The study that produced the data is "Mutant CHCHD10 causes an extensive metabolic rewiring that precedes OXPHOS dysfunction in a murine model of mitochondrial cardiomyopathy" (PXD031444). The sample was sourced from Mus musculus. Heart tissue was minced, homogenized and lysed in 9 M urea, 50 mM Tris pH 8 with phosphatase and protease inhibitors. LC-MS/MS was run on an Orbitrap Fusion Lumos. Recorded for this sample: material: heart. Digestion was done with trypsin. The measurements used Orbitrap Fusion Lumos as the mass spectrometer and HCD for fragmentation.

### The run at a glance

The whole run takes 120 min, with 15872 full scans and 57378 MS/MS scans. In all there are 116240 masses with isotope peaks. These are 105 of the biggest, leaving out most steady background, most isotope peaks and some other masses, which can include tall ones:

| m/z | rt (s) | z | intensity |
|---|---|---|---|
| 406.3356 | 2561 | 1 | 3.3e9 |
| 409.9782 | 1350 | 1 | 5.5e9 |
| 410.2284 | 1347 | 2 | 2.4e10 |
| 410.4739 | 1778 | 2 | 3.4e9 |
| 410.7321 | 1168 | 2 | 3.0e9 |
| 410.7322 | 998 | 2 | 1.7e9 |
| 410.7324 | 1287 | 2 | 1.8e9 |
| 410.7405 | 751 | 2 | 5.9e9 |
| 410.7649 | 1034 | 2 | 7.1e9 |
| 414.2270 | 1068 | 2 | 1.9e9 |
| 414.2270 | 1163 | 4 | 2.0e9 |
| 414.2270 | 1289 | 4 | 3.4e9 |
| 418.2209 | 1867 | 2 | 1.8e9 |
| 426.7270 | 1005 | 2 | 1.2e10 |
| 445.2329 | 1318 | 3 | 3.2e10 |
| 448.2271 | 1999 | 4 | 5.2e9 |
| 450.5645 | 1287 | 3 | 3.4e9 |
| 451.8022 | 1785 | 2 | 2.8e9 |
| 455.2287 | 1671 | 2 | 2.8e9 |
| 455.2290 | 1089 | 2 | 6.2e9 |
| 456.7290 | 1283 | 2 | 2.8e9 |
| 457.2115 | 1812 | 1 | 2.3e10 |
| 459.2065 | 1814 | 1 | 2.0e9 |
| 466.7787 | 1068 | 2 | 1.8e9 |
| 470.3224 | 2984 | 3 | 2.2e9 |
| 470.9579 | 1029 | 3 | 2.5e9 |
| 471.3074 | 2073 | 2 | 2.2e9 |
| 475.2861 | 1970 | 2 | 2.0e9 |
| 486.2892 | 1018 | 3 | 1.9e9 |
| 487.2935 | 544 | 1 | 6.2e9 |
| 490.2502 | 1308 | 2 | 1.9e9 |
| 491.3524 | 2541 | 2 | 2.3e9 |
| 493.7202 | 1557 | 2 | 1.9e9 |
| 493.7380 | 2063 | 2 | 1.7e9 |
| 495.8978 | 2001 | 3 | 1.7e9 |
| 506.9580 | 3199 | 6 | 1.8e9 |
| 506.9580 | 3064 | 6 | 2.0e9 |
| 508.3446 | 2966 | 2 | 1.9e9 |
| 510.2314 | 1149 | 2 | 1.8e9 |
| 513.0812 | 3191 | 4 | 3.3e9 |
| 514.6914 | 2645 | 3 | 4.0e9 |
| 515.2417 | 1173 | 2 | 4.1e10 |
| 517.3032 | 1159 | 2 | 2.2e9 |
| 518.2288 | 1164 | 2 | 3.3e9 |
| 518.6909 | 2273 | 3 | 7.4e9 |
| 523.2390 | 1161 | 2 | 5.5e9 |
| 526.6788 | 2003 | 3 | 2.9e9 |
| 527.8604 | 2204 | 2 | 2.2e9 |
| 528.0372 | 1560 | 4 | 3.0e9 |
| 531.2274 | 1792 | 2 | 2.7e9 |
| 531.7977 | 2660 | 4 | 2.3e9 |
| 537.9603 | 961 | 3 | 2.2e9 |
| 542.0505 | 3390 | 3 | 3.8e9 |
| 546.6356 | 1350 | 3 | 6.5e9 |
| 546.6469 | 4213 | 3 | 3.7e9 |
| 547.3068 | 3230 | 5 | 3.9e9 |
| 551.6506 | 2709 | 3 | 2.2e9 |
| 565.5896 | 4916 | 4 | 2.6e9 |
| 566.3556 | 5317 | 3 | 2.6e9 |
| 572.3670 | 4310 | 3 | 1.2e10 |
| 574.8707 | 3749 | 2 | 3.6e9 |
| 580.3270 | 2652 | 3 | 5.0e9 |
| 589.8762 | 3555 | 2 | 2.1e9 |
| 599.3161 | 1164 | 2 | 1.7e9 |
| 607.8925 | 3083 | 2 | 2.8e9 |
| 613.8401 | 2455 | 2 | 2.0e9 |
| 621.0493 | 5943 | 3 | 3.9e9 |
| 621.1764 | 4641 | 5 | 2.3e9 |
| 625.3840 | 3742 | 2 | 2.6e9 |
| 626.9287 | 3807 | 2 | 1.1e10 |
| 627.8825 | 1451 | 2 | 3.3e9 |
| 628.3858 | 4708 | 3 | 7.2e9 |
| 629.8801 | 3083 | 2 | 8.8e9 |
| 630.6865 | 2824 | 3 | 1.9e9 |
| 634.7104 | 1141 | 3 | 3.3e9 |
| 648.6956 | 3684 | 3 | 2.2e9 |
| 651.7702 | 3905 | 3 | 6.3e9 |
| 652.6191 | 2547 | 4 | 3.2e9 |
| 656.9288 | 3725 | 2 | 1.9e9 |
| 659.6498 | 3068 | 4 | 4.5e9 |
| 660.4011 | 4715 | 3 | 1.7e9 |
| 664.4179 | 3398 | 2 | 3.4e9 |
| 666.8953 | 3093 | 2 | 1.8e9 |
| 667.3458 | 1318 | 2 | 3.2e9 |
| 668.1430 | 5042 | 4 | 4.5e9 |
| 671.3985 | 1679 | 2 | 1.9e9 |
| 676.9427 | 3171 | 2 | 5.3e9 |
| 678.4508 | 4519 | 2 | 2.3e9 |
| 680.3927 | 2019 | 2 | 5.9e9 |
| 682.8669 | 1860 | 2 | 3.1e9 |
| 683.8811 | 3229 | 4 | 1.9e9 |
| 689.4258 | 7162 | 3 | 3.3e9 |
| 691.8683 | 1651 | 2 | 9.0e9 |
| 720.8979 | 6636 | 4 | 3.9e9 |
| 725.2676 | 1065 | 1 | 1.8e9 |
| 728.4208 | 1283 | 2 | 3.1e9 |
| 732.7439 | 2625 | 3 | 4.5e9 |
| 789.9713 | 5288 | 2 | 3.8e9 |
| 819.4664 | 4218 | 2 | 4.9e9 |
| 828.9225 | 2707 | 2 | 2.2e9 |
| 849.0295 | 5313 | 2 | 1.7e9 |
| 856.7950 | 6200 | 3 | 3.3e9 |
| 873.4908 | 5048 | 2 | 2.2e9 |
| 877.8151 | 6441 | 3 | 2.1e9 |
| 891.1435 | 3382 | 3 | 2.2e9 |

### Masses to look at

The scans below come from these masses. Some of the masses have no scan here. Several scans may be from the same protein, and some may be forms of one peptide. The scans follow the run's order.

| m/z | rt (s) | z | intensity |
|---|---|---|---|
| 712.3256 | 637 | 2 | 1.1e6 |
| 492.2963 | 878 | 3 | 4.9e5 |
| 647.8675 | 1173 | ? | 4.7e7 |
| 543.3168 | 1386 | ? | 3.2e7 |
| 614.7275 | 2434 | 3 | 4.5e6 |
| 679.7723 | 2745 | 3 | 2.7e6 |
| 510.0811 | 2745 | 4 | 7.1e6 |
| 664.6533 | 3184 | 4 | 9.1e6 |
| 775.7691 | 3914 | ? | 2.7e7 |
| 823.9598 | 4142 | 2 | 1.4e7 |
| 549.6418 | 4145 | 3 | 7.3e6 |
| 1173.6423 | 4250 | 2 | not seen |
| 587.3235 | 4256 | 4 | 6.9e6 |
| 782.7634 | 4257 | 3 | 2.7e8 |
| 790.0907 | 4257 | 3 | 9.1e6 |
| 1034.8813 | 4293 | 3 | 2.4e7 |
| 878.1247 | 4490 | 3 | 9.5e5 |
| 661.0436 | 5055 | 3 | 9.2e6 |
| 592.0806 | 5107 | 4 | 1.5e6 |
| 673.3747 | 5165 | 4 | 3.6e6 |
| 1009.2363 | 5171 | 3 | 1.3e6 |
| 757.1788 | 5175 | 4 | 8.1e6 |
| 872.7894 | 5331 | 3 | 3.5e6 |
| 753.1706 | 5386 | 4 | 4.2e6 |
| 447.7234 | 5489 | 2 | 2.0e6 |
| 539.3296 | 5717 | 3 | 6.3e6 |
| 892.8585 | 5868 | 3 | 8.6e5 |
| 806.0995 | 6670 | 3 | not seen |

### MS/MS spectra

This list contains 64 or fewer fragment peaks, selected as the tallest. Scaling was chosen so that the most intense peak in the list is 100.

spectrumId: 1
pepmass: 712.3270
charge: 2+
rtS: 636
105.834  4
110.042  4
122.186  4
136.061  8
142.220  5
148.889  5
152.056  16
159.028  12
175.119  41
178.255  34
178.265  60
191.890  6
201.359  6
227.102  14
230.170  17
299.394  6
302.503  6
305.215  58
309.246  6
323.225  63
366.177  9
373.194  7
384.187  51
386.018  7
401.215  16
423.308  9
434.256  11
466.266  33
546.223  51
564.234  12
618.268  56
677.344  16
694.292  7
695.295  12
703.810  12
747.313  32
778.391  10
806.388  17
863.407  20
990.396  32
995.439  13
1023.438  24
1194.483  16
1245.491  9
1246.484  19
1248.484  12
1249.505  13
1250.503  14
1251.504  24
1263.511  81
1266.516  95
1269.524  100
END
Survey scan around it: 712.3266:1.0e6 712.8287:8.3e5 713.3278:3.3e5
Best hit: [+304.2071]-ENEEGC[+57.0215]PER (confidence 99%)
Fragment ions:
- 175.119: y1
- 305.215: cleaved tag
- 384.187: y3-NH3
- 401.215: y3
- 434.256: b1
- 618.268: y5
- 677.344: b3
- 703.810: p-NH3^2
- 747.313: y6
- 778.391: a4
- 806.388: b4
- 863.407: b5
- 990.396: y8
- 995.439: a6
- 1023.438: b6

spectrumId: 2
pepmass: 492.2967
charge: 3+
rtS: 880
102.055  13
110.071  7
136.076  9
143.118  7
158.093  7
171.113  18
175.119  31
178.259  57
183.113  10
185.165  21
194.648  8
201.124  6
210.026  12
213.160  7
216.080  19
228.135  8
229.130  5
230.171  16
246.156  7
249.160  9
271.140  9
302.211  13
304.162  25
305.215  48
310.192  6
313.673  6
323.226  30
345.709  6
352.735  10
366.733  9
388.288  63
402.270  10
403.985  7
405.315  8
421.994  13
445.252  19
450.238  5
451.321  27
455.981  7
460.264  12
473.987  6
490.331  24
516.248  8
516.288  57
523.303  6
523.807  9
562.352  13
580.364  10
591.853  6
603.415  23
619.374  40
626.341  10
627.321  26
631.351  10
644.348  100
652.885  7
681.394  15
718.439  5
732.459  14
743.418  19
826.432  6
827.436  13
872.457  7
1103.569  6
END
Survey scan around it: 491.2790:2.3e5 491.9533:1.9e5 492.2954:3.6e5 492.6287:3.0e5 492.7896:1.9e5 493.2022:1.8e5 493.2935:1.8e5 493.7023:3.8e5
Best hit: LGK[+304.2071]EVQAAQAR (confidence 99%)
Fragment ions:
- 102.055: immonium E
- 143.118: a2
- 158.093: y1-NH3
- 171.113: b2
- 175.119: y1
- 229.130: y2-NH3
- 246.156: y2
- 271.140: internal QAA
- 302.211: b3^2
- 305.215: cleaved tag
- 366.733: b4^2
- 445.252: y4
- 516.288: y5
- 603.415: b3
- 619.374: internal GK[+304.2071]E
- 627.321: y6-NH3
- 644.348: y6
- 652.885: y9^2
- 681.394: y10^2
- 718.439: internal GK[+304.2071]EV
- 732.459: b4
- 743.418: y7
- 872.457: y8

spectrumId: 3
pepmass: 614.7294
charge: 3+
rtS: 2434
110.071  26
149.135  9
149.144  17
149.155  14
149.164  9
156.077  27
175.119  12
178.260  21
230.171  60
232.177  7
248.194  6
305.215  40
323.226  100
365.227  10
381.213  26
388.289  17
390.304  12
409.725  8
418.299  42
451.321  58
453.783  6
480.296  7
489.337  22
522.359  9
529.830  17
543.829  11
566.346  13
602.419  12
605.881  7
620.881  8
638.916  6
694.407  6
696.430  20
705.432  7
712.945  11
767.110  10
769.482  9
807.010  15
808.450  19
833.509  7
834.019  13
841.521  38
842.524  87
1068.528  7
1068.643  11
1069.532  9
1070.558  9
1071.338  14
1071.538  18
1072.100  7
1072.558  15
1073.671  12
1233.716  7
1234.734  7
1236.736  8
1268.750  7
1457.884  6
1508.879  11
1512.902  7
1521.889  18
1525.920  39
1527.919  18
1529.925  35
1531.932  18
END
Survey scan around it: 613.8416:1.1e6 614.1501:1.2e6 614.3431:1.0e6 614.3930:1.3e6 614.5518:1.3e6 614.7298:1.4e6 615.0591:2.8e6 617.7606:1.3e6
Best hit: [+304.2071]-LALK[+304.2071]NQDK[+304.2071] (confidence 99%)
Fragment ions:
- 305.215: cleaved tag
- 390.304: a1
- 418.299: b1
- 451.321: y1
- 489.337: b2
- 566.346: y2
- 602.419: b3
- 620.881: y5^2
- 638.916: b6^2
- 694.407: y3
- 696.430: b7^2
- 712.945: y7^2
- 808.450: y4

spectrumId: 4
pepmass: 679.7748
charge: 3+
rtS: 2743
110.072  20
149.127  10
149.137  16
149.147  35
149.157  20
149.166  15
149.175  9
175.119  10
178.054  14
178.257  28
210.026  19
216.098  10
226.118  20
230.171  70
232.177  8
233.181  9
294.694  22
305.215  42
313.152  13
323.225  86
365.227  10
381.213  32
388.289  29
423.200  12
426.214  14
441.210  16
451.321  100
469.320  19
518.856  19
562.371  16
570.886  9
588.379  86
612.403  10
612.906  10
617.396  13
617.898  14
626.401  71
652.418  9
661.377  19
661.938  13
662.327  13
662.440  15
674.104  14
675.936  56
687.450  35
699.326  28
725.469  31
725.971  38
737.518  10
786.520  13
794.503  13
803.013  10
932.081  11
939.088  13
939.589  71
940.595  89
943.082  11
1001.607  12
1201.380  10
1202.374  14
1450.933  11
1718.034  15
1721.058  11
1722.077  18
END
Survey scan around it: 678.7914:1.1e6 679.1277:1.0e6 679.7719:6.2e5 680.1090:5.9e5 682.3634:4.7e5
Best hit: [+304.2071]-K[+304.2071]LSVSQVVHK[+304.2071] (confidence 99%)
Fragment ions:
- 110.072: immonium H
- 294.694: y2^2
- 305.215: cleaved tag
- 451.321: y1
- 469.320: b3^2
- 518.856: b4^2
- 562.371: b5^2
- 588.379: y2
- 617.396: b6-H2O^2
- 617.898: b6-H2O^2 13C
- 626.401: b6^2
- 674.104: p-NH3^3
- 675.936: b7^2
- 687.450: y3
- 725.469: b8^2
- 725.971: b8^2 13C
- 737.518: b1
- 786.520: y4
- 1001.607: y6

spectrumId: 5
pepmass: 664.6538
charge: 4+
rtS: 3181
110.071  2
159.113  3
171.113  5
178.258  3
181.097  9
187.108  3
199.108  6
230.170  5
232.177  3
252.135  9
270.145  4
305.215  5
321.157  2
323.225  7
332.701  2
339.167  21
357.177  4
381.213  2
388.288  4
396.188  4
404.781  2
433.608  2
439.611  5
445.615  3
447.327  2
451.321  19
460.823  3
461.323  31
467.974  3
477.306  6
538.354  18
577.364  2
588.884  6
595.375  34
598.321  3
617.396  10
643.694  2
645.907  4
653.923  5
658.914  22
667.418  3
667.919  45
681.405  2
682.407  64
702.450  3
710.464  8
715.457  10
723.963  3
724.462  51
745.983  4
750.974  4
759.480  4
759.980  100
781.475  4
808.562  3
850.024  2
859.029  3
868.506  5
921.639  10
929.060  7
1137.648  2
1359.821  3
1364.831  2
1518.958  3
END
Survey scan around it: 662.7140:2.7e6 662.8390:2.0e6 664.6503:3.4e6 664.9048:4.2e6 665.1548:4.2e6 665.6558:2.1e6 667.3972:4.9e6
Best hit: [+304.2071]-AK[+304.2071]IPGTGTLAPTASVSGSK[+304.2071] (confidence 99%)
Fragment ions:
- 159.113: internal SV-CO
- 171.113: internal PT-CO
- 181.097: internal PT-H2O
- 187.108: internal SV
- 199.108: internal PT
- 252.135: internal APT-H2O
- 270.145: internal APT
- 305.215: cleaved tag
- 332.701: y4-H2O^2
- 357.177: internal PTAS
- 404.781: b2^2
- 451.321: y1
- 461.323: b3^2
- 538.354: y2
- 577.364: y3-H2O
- 588.884: b6^2
- 595.375: y3
- 617.396: b7^2
- 658.914: b8-H2O^2
- 667.919: b8^2
- 682.407: y4
- 715.457: b9-H2O^2
- 724.462: b9^2
- 750.974: b10-H2O^2
- 759.980: b10^2
- 781.475: y5
- 808.562: b2
- 850.024: b12-H2O^2
- 859.029: b12^2
- 868.506: y6
- 921.639: b3
- 929.060: b14-H2O^2
- 1137.648: y9
- 1518.958: b10

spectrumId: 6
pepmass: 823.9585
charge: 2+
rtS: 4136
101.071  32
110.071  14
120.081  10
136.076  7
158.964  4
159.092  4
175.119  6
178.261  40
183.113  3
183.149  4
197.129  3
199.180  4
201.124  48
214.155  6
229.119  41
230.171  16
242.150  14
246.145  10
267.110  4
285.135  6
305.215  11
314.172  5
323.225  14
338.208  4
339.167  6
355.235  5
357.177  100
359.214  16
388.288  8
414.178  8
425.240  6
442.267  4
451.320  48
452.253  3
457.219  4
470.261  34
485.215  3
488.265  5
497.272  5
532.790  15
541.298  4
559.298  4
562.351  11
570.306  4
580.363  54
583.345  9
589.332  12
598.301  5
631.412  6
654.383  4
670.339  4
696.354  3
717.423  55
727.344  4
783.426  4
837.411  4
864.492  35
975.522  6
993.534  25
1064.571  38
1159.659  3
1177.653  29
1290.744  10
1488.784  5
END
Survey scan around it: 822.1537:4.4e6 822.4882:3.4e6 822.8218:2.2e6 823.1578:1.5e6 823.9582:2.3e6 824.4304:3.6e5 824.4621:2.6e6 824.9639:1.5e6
Best hit: DLQILAEFHEK[+304.2071] (confidence 99%)
Fragment ions:
- 101.071: immonium Q
- 110.071: immonium H
- 120.081: immonium F
- 201.124: a2
- 214.155: internal LQ-CO
- 229.119: b2
- 242.150: internal LQ
- 267.110: internal HE
- 285.135: internal FH
- 305.215: cleaved tag
- 314.172: internal LAE
- 339.167: b3-H2O
- 355.235: internal LQI
- 357.177: b3
- 414.178: internal EFH
- 442.267: a4
- 451.320: y1
- 452.253: b4-H2O
- 470.261: b4
- 485.215: internal AEFH
- 488.265: y5-H2O^2
- 497.272: y5^2
- 532.790: y6^2
- 562.351: y2-H2O
- 580.363: y2
- 583.345: b5
- 589.332: y7^2
- 654.383: b6
- 717.423: y3
- 783.426: b7
- 864.492: y4
- 975.522: y5-H2O
- 993.534: y5
- 1064.571: y6
- 1177.653: y7
- 1290.744: y8

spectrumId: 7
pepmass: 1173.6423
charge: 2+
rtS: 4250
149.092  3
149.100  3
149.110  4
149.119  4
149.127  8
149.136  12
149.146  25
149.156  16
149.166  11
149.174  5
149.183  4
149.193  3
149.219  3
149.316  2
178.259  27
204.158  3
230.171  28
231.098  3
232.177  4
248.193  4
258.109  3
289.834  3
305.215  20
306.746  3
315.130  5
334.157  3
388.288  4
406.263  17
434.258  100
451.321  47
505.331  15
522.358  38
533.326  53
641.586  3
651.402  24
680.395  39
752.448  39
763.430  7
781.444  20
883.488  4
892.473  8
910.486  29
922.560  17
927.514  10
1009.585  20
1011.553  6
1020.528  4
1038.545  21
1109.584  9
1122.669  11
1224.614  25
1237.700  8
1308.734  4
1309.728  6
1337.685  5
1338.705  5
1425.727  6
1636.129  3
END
Best hit: [+304.2071]-EVFTEQADLSGITEAK[+304.2071] (confidence 99%)
Fragment ions:
- 231.098: internal TE
- 258.109: internal EQ
- 305.215: cleaved tag
- 315.130: internal QAD
- 406.263: a1
- 434.258: b1
- 451.321: y1
- 505.331: a2
- 522.358: y2
- 533.326: b2
- 651.402: y3
- 680.395: b3
- 752.448: y4
- 763.430: b4-H2O
- 781.444: b4
- 892.473: b5-H2O
- 910.486: b5
- 922.560: y6
- 1009.585: y7
- 1020.528: b6-H2O
- 1038.545: b6
- 1109.584: b7
- 1122.669: y8
- 1224.614: b8
- 1237.700: y9
- 1308.734: y10
- 1309.728: y10 13C
- 1337.685: b9

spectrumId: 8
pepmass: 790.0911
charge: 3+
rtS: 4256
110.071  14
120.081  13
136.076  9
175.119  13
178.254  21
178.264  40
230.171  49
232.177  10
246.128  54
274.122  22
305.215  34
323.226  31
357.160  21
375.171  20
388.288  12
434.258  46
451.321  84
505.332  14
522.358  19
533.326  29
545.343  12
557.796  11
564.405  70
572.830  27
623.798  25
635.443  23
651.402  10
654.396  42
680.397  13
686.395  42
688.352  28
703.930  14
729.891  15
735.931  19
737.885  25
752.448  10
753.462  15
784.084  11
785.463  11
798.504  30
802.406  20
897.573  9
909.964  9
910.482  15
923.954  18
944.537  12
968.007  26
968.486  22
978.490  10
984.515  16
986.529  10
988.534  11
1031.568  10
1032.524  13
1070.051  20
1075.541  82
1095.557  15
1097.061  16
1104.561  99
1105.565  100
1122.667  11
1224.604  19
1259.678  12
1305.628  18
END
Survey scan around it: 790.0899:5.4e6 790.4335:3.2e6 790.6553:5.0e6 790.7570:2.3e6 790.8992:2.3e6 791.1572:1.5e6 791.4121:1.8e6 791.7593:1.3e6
Best hit: no reliable match

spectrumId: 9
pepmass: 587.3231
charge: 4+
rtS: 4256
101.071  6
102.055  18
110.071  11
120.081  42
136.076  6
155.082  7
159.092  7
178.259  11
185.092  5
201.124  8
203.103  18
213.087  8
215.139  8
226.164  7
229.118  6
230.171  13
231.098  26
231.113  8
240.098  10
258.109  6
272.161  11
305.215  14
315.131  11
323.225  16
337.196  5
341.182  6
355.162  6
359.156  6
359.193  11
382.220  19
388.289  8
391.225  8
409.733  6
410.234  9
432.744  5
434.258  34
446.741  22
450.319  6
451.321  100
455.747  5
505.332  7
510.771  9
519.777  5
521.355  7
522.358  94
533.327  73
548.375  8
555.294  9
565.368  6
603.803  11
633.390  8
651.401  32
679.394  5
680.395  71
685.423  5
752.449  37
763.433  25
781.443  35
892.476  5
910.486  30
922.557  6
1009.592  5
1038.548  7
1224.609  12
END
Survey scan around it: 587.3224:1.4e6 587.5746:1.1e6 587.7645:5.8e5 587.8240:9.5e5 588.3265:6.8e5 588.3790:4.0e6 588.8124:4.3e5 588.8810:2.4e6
The same neutral mass as scan 7, in a different charge state and at about the same time. The peaks in common include that scan's b6, b8, y1, y2, y3, y4, y6 and y7.
Best hit: [+304.2071]-EVFTEQADLSGITEAK[+304.2071] (confidence 99%)
Fragment ions:
- 101.071: immonium Q
- 102.055: immonium E
- 120.081: immonium F
- 201.124: internal LS
- 203.103: internal TE-CO
- 213.087: internal TE-H2O
- 215.139: internal IT
- 226.164: y1^2
- 229.118: internal DL
- 231.098: internal TE
- 240.098: internal EQ-H2O
- 258.109: internal EQ
- 272.161: internal GIT
- 305.215: cleaved tag
- 315.131: internal QAD
- 359.156: internal TEQ
- 359.193: internal SGIT
- 434.258: b1
- 451.321: y1
- 505.332: a2
- 522.358: y2
- 533.327: b2
- 633.390: y3-H2O
- 651.401: y3
- 680.395: b3
- 752.449: y4
- 763.433: b4-H2O
- 781.443: b4
- 892.476: b5-H2O
- 910.486: b5
- 922.557: y6
- 1009.592: y7
- 1038.548: b6
- 1224.609: b8

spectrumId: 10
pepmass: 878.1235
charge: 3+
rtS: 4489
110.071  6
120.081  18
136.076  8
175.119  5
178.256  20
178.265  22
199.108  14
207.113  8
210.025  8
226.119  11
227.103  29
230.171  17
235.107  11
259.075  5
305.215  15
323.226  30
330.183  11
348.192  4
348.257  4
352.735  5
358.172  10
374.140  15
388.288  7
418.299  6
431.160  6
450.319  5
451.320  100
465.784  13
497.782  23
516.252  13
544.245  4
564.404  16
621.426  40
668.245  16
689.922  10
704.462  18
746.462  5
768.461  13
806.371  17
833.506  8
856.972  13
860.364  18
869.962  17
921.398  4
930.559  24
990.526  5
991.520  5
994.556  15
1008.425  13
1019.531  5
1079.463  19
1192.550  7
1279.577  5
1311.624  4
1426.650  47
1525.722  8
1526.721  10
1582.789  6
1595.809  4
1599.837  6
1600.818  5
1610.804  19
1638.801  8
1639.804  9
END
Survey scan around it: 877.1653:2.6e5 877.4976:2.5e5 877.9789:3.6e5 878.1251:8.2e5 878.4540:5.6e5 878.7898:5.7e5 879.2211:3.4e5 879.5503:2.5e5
Best hit: FSIASDYRLEEDVLPEM[+15.9949]GIK[+304.2071] (confidence 98%)
Fragment ions:
- 120.081: immonium F
- 136.076: immonium Y
- 207.113: a2
- 235.107: b2
- 305.215: cleaved tag
- 330.183: b3-H2O
- 348.192: b3
- 374.140: internal PEM[+15.9949]
- 431.160: internal PEM[+15.9949]G
- 451.320: y1
- 465.784: y6-CH4SO^2
- 497.782: y6^2
- 544.245: internal PEM[+15.9949]GI
- 564.404: y2
- 621.426: y3
- 704.462: y4-CH4SO
- 768.461: y4
- 833.506: y5-CH4SO
- 930.559: y6-CH4SO
- 994.556: y6
- 1311.624: b11
- 1426.650: b12
- 1525.722: b13
- 1526.721: b13 13C
- 1610.804: a14
- 1638.801: b14
- 1639.804: b14 13C

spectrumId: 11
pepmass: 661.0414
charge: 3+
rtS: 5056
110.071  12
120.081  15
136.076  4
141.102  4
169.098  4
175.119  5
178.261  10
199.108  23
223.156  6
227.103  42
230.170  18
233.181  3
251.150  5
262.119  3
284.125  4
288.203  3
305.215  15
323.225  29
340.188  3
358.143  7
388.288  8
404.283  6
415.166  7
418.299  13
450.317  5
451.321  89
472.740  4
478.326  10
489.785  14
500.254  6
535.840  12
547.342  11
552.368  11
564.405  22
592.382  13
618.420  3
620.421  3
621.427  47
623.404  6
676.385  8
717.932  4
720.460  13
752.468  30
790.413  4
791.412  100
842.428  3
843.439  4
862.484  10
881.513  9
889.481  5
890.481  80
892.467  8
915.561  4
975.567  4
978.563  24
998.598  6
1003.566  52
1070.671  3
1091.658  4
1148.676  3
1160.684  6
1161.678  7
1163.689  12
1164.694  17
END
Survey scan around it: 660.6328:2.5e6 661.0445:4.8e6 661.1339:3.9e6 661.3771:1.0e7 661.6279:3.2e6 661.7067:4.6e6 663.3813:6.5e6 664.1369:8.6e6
Against scan 10, the neutral mass is about 651.25 Da lighter. The peaks in common include scan 10's y1, y2 and y3.
Best hit: [+304.2071]-LEEDVLPEMGIK[+304.2071] (confidence 90%)
Fragment ions:
- 199.108: internal PE-CO
- 227.103: internal PE
- 305.215: cleaved tag
- 340.188: internal LPE
- 358.143: internal PEM
- 415.166: internal PEMG
- 418.299: b1
- 451.321: y1
- 489.785: y6^2
- 547.342: b2
- 564.405: y2
- 621.427: y3
- 676.385: b3
- 752.468: y4
- 791.412: b4
- 862.484: a5
- 881.513: y5
- 890.481: b5
- 975.567: a6
- 978.563: y6
- 1003.566: b6

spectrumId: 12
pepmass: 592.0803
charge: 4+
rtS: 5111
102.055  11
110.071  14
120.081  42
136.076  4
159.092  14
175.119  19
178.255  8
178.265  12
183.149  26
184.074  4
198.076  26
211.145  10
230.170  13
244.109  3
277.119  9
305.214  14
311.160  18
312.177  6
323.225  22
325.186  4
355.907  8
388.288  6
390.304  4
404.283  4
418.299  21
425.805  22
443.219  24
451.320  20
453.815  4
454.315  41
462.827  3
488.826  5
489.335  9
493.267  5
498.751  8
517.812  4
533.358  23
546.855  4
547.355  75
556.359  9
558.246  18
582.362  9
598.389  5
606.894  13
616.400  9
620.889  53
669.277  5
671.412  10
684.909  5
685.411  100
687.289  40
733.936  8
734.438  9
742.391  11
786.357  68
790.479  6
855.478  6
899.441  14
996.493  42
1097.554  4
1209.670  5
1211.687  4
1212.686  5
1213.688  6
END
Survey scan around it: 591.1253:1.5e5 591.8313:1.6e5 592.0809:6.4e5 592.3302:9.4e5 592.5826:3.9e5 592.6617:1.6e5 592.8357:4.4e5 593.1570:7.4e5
Best hit: [+304.2071]-LK[+304.2071]GWFEPIVEDMHR (confidence 99%)
Fragment ions:
- 102.055: immonium E
- 110.071: immonium H
- 120.081: immonium F
- 159.092: immonium W
- 175.119: y1
- 183.149: internal PI-CO
- 211.145: internal PI
- 244.109: internal GW
- 277.119: internal FE
- 305.214: cleaved tag
- 312.177: y2
- 390.304: a1
- 418.299: b1
- 425.805: b2^2
- 443.219: y3
- 454.315: b3^2
- 498.751: y8^2
- 547.355: b4^2
- 558.246: y4
- 620.889: b5^2
- 669.277: y5-H2O
- 685.411: b6^2
- 687.289: y5
- 733.936: b7^2
- 734.438: b7^2 13C
- 786.357: y6
- 790.479: b8^2
- 899.441: y7
- 996.493: y8

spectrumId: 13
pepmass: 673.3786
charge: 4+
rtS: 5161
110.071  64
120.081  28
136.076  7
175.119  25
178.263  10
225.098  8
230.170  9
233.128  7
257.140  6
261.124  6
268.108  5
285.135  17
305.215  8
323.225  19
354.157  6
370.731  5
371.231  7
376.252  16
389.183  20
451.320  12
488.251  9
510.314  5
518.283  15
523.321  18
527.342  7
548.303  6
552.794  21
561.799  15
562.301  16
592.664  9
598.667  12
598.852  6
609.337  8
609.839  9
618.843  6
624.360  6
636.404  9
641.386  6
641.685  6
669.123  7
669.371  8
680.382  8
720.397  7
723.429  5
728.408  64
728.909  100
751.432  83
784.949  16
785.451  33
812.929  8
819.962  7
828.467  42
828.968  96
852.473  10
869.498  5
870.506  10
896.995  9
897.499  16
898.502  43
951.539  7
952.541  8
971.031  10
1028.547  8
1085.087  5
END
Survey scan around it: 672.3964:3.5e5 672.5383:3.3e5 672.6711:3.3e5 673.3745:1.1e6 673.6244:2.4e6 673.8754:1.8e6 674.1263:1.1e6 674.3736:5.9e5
Best hit: [+304.2071]-AFLDFHSLPYQVVEVNPVRR (confidence 99%)
Fragment ions:
- 110.071: immonium H
- 120.081: immonium F
- 136.076: immonium Y
- 175.119: y1
- 225.098: internal HS
- 233.128: internal PY-CO
- 257.140: internal FH-CO
- 261.124: internal PY
- 285.135: internal FH
- 305.215: cleaved tag
- 370.731: y6^2
- 376.252: b1
- 389.183: internal PYQ
- 488.251: internal PYQV
- 510.314: y4-NH3
- 518.283: b6^2
- 523.321: b2
- 527.342: y4
- 552.794: b7-H2O^2
- 561.799: b7^2
- 562.301: b7^2 13C
- 609.337: b8-H2O^2
- 609.839: b8-H2O^2 13C
- 624.360: y5-NH3
- 636.404: b3
- 641.386: y5
- 669.123: p-NH3^4
- 669.371: p-NH3^4 13C
- 723.429: y6-NH3
- 728.408: y12^2
- 728.909: y12^2 13C
- 751.432: b4
- 784.949: y13^2
- 828.467: y14^2
- 852.473: y7-NH3
- 869.498: y7
- 870.506: a5
- 896.995: y15^2
- 897.499: p^3
- 898.502: b5
- 951.539: y8-NH3
- 952.541: y8-NH3 13C

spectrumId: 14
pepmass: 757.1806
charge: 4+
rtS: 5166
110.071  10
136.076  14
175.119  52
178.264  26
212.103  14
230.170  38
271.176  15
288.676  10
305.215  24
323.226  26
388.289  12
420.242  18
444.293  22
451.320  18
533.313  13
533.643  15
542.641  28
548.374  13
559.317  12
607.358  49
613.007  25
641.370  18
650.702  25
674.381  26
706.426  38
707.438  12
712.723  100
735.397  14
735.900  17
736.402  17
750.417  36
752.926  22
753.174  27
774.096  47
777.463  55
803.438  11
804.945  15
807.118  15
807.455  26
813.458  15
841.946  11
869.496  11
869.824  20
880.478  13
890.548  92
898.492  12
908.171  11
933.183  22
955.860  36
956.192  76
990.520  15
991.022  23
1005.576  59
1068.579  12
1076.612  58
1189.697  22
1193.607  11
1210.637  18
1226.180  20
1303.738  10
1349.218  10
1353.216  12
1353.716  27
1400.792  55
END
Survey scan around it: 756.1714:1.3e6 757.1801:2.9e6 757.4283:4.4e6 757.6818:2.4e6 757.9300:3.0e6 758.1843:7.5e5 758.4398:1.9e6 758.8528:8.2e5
Best hit: [+304.2071]-DRPFMGGQK[+304.2071]PNLADLAVYGVLR (confidence 99%)
Fragment ions:
- 136.076: immonium Y
- 175.119: y1
- 212.103: internal PN
- 271.176: y2-NH3
- 288.676: b2^2
- 305.215: cleaved tag
- 420.242: b1
- 444.293: y4
- 542.641: b9^3
- 559.317: b2-NH3
- 607.358: y5
- 613.007: b11^3
- 650.702: b12^3
- 674.381: b13^3
- 706.426: y6
- 712.723: b14^3
- 750.417: b15^3
- 752.926: p-NH3^4
- 753.174: p-NH3^4 13C
- 774.096: b16^3
- 777.463: y7
- 803.438: b4-NH3
- 804.945: b9-NH3^2
- 807.118: b17^3
- 807.455: b17^3 13C
- 813.458: b9^2
- 869.496: y21^3
- 869.824: y21^3 13C
- 880.478: b19^3
- 890.548: y8
- 990.520: b6-H2O
- 1005.576: y9
- 1068.579: b14^2
- 1076.612: y10
- 1189.697: y11
- 1193.607: b8
- 1303.738: y12
- 1400.792: y13

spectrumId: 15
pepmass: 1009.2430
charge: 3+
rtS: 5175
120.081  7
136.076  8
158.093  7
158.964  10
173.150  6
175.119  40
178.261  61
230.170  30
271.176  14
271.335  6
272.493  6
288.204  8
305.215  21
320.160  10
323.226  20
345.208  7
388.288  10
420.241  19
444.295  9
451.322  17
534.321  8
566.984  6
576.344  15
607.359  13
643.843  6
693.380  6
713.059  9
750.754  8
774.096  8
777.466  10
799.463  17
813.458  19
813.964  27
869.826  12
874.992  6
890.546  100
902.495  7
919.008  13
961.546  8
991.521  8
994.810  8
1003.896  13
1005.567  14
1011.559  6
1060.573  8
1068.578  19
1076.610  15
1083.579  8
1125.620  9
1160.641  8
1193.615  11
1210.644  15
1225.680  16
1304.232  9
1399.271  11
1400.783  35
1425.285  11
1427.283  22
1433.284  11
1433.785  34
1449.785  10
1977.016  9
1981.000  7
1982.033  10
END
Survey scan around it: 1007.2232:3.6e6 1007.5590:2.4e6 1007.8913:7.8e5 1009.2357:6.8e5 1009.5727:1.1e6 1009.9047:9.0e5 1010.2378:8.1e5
Same neutral mass as scan 14, at another charge and at about the same time. Recurring here: that scan's y1, y4, y5, y7, y8, y9, y10 and y13.
Best hit: [+304.2071]-DRPFMGGQK[+304.2071]PNLADLAVYGVLR (confidence 90%)
Fragment ions:
- 120.081: immonium F
- 136.076: immonium Y
- 158.093: y1-NH3
- 175.119: y1
- 271.176: y2-NH3
- 288.204: y2
- 305.215: cleaved tag
- 320.160: internal VYG
- 420.241: b1
- 444.295: y4
- 576.344: b2
- 607.359: y5
- 777.466: y7
- 813.458: b9^2
- 813.964: b9^2 13C
- 890.546: y8
- 919.008: b11^2
- 1005.567: y9
- 1068.578: b14^2
- 1076.610: y10
- 1160.641: b16^2
- 1193.615: b8
- 1225.680: y20^2
- 1400.783: y13

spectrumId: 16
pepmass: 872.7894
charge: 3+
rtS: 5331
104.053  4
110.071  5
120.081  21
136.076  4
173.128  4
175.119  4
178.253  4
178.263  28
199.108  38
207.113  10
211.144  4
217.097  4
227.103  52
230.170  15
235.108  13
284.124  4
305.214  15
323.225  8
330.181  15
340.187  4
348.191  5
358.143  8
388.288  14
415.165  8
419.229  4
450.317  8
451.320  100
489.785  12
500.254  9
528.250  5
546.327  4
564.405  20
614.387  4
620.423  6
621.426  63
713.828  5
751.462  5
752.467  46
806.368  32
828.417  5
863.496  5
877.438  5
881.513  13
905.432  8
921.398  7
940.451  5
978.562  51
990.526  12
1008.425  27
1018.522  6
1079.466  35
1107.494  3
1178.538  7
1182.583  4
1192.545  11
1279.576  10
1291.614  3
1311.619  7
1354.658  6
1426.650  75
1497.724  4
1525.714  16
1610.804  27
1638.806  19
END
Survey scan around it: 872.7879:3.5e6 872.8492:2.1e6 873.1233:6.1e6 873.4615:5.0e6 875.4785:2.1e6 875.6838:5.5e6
Relative to scan 10, the neutral mass is about 16.00 Da lighter. The peaks in common include that scan's b3, b11, b12, b13, b14, y1, y2 and y3. Shifted by that mass, divided by the ion's charge: that scan's y4 to 752.467, y6 to 978.562, y6^2 to 489.785.
Best hit: FSIASDYRLEEDVLPEMGIK[+304.2071] (confidence 99%)
Fragment ions:
- 104.053: immonium M
- 120.081: immonium F
- 136.076: immonium Y
- 199.108: internal PE-CO
- 207.113: a2
- 211.144: internal LP
- 217.097: b2-H2O
- 227.103: internal PE
- 235.108: b2
- 305.214: cleaved tag
- 330.181: b3-H2O
- 340.187: internal LPE
- 348.191: b3
- 358.143: internal PEM
- 415.165: internal PEMG
- 419.229: b4
- 451.320: y1
- 489.785: y6^2
- 528.250: internal PEMGI
- 546.327: y7^2
- 564.405: y2
- 621.426: y3
- 713.828: b12^2
- 752.467: y4
- 863.496: y5-H2O
- 881.513: y5
- 940.451: b8
- 978.562: y6
- 1182.583: b10
- 1311.619: b11
- 1426.650: b12
- 1497.724: a13
- 1525.714: b13
- 1610.804: a14
- 1638.806: b14

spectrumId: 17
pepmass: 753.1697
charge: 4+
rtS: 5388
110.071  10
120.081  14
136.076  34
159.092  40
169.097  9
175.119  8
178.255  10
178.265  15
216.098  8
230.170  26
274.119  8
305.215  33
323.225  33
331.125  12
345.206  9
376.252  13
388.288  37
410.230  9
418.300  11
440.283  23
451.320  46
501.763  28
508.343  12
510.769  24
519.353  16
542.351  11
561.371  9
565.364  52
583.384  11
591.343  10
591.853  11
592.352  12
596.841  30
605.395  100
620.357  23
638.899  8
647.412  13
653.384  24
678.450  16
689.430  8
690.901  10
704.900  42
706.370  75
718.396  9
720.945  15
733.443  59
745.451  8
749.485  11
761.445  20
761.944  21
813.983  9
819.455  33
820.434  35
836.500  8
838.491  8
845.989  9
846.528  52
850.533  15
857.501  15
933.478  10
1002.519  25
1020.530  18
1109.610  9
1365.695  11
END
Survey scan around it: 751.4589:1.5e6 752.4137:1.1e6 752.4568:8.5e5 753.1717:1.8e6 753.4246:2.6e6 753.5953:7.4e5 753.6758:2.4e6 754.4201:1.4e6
Best hit: [+304.2071]-ASQDINSYLSWFQQK[+304.2071]PGK[+304.2071] (confidence 99%)
Fragment ions:
- 120.081: immonium F
- 136.076: immonium Y
- 159.092: immonium W
- 305.215: cleaved tag
- 331.125: internal SQD
- 376.252: b1
- 451.320: y1
- 508.343: y2
- 519.353: y4^2
- 583.384: y5^2
- 591.343: b3
- 605.395: y3
- 638.899: y6-NH3^2
- 647.412: y6^2
- 689.430: internal QQK[+304.2071]
- 706.370: b4
- 720.945: y7^2
- 813.983: y8^2
- 819.455: b5
- 836.500: internal FQQK[+304.2071]
- 857.501: y9^2
- 1002.519: b7-H2O
- 1020.530: b7
- 1365.695: b10-H2O

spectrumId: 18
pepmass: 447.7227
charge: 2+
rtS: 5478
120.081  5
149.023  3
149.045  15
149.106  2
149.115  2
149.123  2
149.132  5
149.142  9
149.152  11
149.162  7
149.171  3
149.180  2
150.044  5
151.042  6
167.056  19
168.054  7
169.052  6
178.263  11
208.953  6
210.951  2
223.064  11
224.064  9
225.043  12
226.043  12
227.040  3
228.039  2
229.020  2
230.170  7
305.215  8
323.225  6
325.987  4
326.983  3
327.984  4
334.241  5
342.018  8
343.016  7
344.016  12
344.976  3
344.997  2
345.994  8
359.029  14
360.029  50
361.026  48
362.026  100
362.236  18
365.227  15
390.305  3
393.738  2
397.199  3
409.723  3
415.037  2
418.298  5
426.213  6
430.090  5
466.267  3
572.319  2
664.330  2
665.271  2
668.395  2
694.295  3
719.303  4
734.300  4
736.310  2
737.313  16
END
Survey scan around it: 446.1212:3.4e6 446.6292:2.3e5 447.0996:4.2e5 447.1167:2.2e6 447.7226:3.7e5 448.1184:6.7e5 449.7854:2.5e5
Best hit: none found

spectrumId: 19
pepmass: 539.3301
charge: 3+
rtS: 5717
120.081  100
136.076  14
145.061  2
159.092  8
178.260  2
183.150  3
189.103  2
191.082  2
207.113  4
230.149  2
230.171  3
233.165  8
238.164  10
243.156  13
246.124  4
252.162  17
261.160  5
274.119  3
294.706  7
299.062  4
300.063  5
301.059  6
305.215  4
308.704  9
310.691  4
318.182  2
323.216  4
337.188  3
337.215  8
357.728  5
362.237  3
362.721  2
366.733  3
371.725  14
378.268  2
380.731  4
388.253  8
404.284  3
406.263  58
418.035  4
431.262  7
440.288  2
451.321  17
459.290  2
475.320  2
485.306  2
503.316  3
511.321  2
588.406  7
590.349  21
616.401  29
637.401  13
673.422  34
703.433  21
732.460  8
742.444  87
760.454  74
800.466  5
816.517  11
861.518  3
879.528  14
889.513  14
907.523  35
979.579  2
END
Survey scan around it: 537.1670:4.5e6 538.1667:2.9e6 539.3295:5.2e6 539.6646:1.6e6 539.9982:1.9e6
Best hit: [+304.2071]-VADLLYWK[+304.2071] (confidence 99%)
Fragment ions:
- 136.076: immonium Y
- 159.092: immonium W
- 305.215: cleaved tag
- 310.691: y2-NH3^2
- 404.284: b1
- 451.321: y1
- 475.320: b2
- 590.349: b3
- 637.401: y2
- 703.433: b4
- 800.466: y3
- 816.517: b5
- 979.579: b6

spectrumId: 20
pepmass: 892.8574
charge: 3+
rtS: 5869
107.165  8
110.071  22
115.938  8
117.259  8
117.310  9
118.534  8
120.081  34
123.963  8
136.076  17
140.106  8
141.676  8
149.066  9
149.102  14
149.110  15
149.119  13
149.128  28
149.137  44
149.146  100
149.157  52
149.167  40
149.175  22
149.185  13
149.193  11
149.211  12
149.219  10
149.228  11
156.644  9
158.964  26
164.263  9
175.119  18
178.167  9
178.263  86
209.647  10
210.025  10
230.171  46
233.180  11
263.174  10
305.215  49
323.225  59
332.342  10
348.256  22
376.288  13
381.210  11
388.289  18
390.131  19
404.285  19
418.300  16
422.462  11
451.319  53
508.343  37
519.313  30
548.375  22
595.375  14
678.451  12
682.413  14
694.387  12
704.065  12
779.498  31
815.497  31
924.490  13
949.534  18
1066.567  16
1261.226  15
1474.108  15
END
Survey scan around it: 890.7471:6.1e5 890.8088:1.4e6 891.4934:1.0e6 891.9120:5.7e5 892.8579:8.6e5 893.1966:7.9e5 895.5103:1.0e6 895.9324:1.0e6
Best hit: [+304.2071]-VDLYEAANK[+304.2071]WVTAVGK[+304.2071] (confidence 99%)
Fragment ions:
- 136.076: immonium Y
- 305.215: cleaved tag
- 376.288: a1
- 404.285: b1
- 451.319: y1
- 508.343: y2
- 519.313: b2
- 678.451: y4
- 779.498: y5
- 924.490: b5
- 949.534: b11^2
- 1066.567: b7

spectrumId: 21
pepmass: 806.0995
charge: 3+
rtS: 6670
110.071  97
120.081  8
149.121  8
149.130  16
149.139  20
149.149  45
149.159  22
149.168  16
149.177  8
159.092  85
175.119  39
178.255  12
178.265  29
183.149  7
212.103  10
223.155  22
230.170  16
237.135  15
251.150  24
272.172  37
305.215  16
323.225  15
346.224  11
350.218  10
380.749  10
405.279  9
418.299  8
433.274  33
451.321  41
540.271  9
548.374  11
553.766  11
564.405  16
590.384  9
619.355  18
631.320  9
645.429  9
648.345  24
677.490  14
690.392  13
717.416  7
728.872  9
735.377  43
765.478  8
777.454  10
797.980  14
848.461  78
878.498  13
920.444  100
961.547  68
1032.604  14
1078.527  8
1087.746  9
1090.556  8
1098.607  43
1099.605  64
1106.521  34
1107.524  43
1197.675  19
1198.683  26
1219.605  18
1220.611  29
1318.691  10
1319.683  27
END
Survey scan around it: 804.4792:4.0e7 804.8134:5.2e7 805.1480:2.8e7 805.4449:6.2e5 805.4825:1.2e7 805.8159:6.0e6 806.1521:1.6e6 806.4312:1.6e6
Best hit: [+304.2071]-QWADDWLVHLISPNVYR (confidence 99%)
Fragment ions:
- 110.071: immonium H
- 159.092: immonium W
- 175.119: y1
- 212.103: internal PN
- 223.155: internal HL-CO
- 237.135: internal VH
- 251.150: internal HL
- 305.215: cleaved tag
- 350.218: internal LVH
- 405.279: a1
- 433.274: b1
- 619.355: b2
- 631.320: y5-NH3
- 648.345: y5
- 690.392: b3
- 735.377: y6
- 848.461: y7
- 920.444: b5
- 961.547: y8
- 1078.527: a6
- 1098.607: y9
- 1106.521: b6
- 1107.524: b6 13C
- 1197.675: y10
- 1198.683: y10 13C
- 1219.605: b7
- 1318.691: b8

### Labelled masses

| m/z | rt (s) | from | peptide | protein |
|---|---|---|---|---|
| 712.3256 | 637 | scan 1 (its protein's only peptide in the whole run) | [+304.2071]-ENEEGC[+57.0215]PER | Htatsf1 (rests on one peptide) |
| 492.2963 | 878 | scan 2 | LGK[+304.2071]EVQAAQAR | Apoe |
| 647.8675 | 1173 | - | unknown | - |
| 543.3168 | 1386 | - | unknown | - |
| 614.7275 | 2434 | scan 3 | [+304.2071]-LALK[+304.2071]NQDK[+304.2071] | Serpina3k |
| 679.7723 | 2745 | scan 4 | [+304.2071]-K[+304.2071]LSVSQVVHK[+304.2071] | Serpina3k |
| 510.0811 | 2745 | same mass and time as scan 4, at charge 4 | [+304.2071]-K[+304.2071]LSVSQVVHK[+304.2071] | Serpina3k |
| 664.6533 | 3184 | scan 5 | [+304.2071]-AK[+304.2071]IPGTGTLAPTASVSGSK[+304.2071] | Rtn2 |
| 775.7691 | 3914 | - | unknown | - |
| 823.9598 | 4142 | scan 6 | DLQILAEFHEK[+304.2071] | Serpina3k (or a close relative) |
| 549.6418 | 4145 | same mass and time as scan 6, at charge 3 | DLQILAEFHEK[+304.2071] | Serpina3k (or a close relative) |
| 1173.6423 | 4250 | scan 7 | [+304.2071]-EVFTEQADLSGITEAK[+304.2071] | Serpina3k |
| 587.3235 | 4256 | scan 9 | [+304.2071]-EVFTEQADLSGITEAK[+304.2071] | Serpina3k |
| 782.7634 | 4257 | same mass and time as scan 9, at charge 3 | [+304.2071]-EVFTEQADLSGITEAK[+304.2071] | Serpina3k |
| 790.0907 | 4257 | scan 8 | unknown | - |
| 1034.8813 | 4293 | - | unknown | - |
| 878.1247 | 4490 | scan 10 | FSIASDYRLEEDVLPEM[+15.9949]GIK[+304.2071] | Serpina3k |
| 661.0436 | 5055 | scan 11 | [+304.2071]-LEEDVLPEMGIK[+304.2071] | Serpina3k |
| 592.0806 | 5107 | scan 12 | [+304.2071]-LK[+304.2071]GWFEPIVEDMHR | Apoe |
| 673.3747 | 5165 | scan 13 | [+304.2071]-AFLDFHSLPYQVVEVNPVRR | Ptges2 |
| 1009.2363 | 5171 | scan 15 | [+304.2071]-DRPFMGGQK[+304.2071]PNLADLAVYGVLR | Ptges2 |
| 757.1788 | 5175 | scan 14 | [+304.2071]-DRPFMGGQK[+304.2071]PNLADLAVYGVLR | Ptges2 |
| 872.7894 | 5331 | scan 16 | FSIASDYRLEEDVLPEMGIK[+304.2071] | Serpina3k |
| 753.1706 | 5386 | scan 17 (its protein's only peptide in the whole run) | [+304.2071]-ASQDINSYLSWFQQK[+304.2071]PGK[+304.2071] | Anti-colorectal carcinoma light chain (Q7TS98) (rests on one peptide) |
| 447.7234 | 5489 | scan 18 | unknown | - |
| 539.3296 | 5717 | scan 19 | [+304.2071]-VADLLYWK[+304.2071] | Rtn2 |
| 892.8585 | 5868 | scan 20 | [+304.2071]-VDLYEAANK[+304.2071]WVTAVGK[+304.2071] | Ptges2 |
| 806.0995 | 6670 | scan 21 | [+304.2071]-QWADDWLVHLISPNVYR | Ptges2 |

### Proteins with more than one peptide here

- Scans 2 and 12: 2 peptides of Apolipoprotein E (Apoe, P08226). These scans cover residues 103-113 and 271-284 of its 311 residues.
- Scans 3, 4, 6, 7, 9, 10, 11 and 16: 6 peptides of Serine (or cysteine) peptidase inhibitor, clade A, member 3K (Serpina3k, A0A0R4J0I1). These scans cover residues 63-70, 145-155 and 315-360 of its 418 residues. 1 of the peptides could also come from a close relative.
- Scans 5 and 19: 2 peptides of Reticulon-2 (Rtn2, O70622). These scans cover residues 272-279 and 449-467 of its 471 residues.
- Scans 13, 14, 15, 20 and 21: 4 peptides of Prostaglandin E synthase 2 (Ptges2, Q8BWM0). These scans cover residues 117-136, 235-251 and 304-341 of its 384 residues.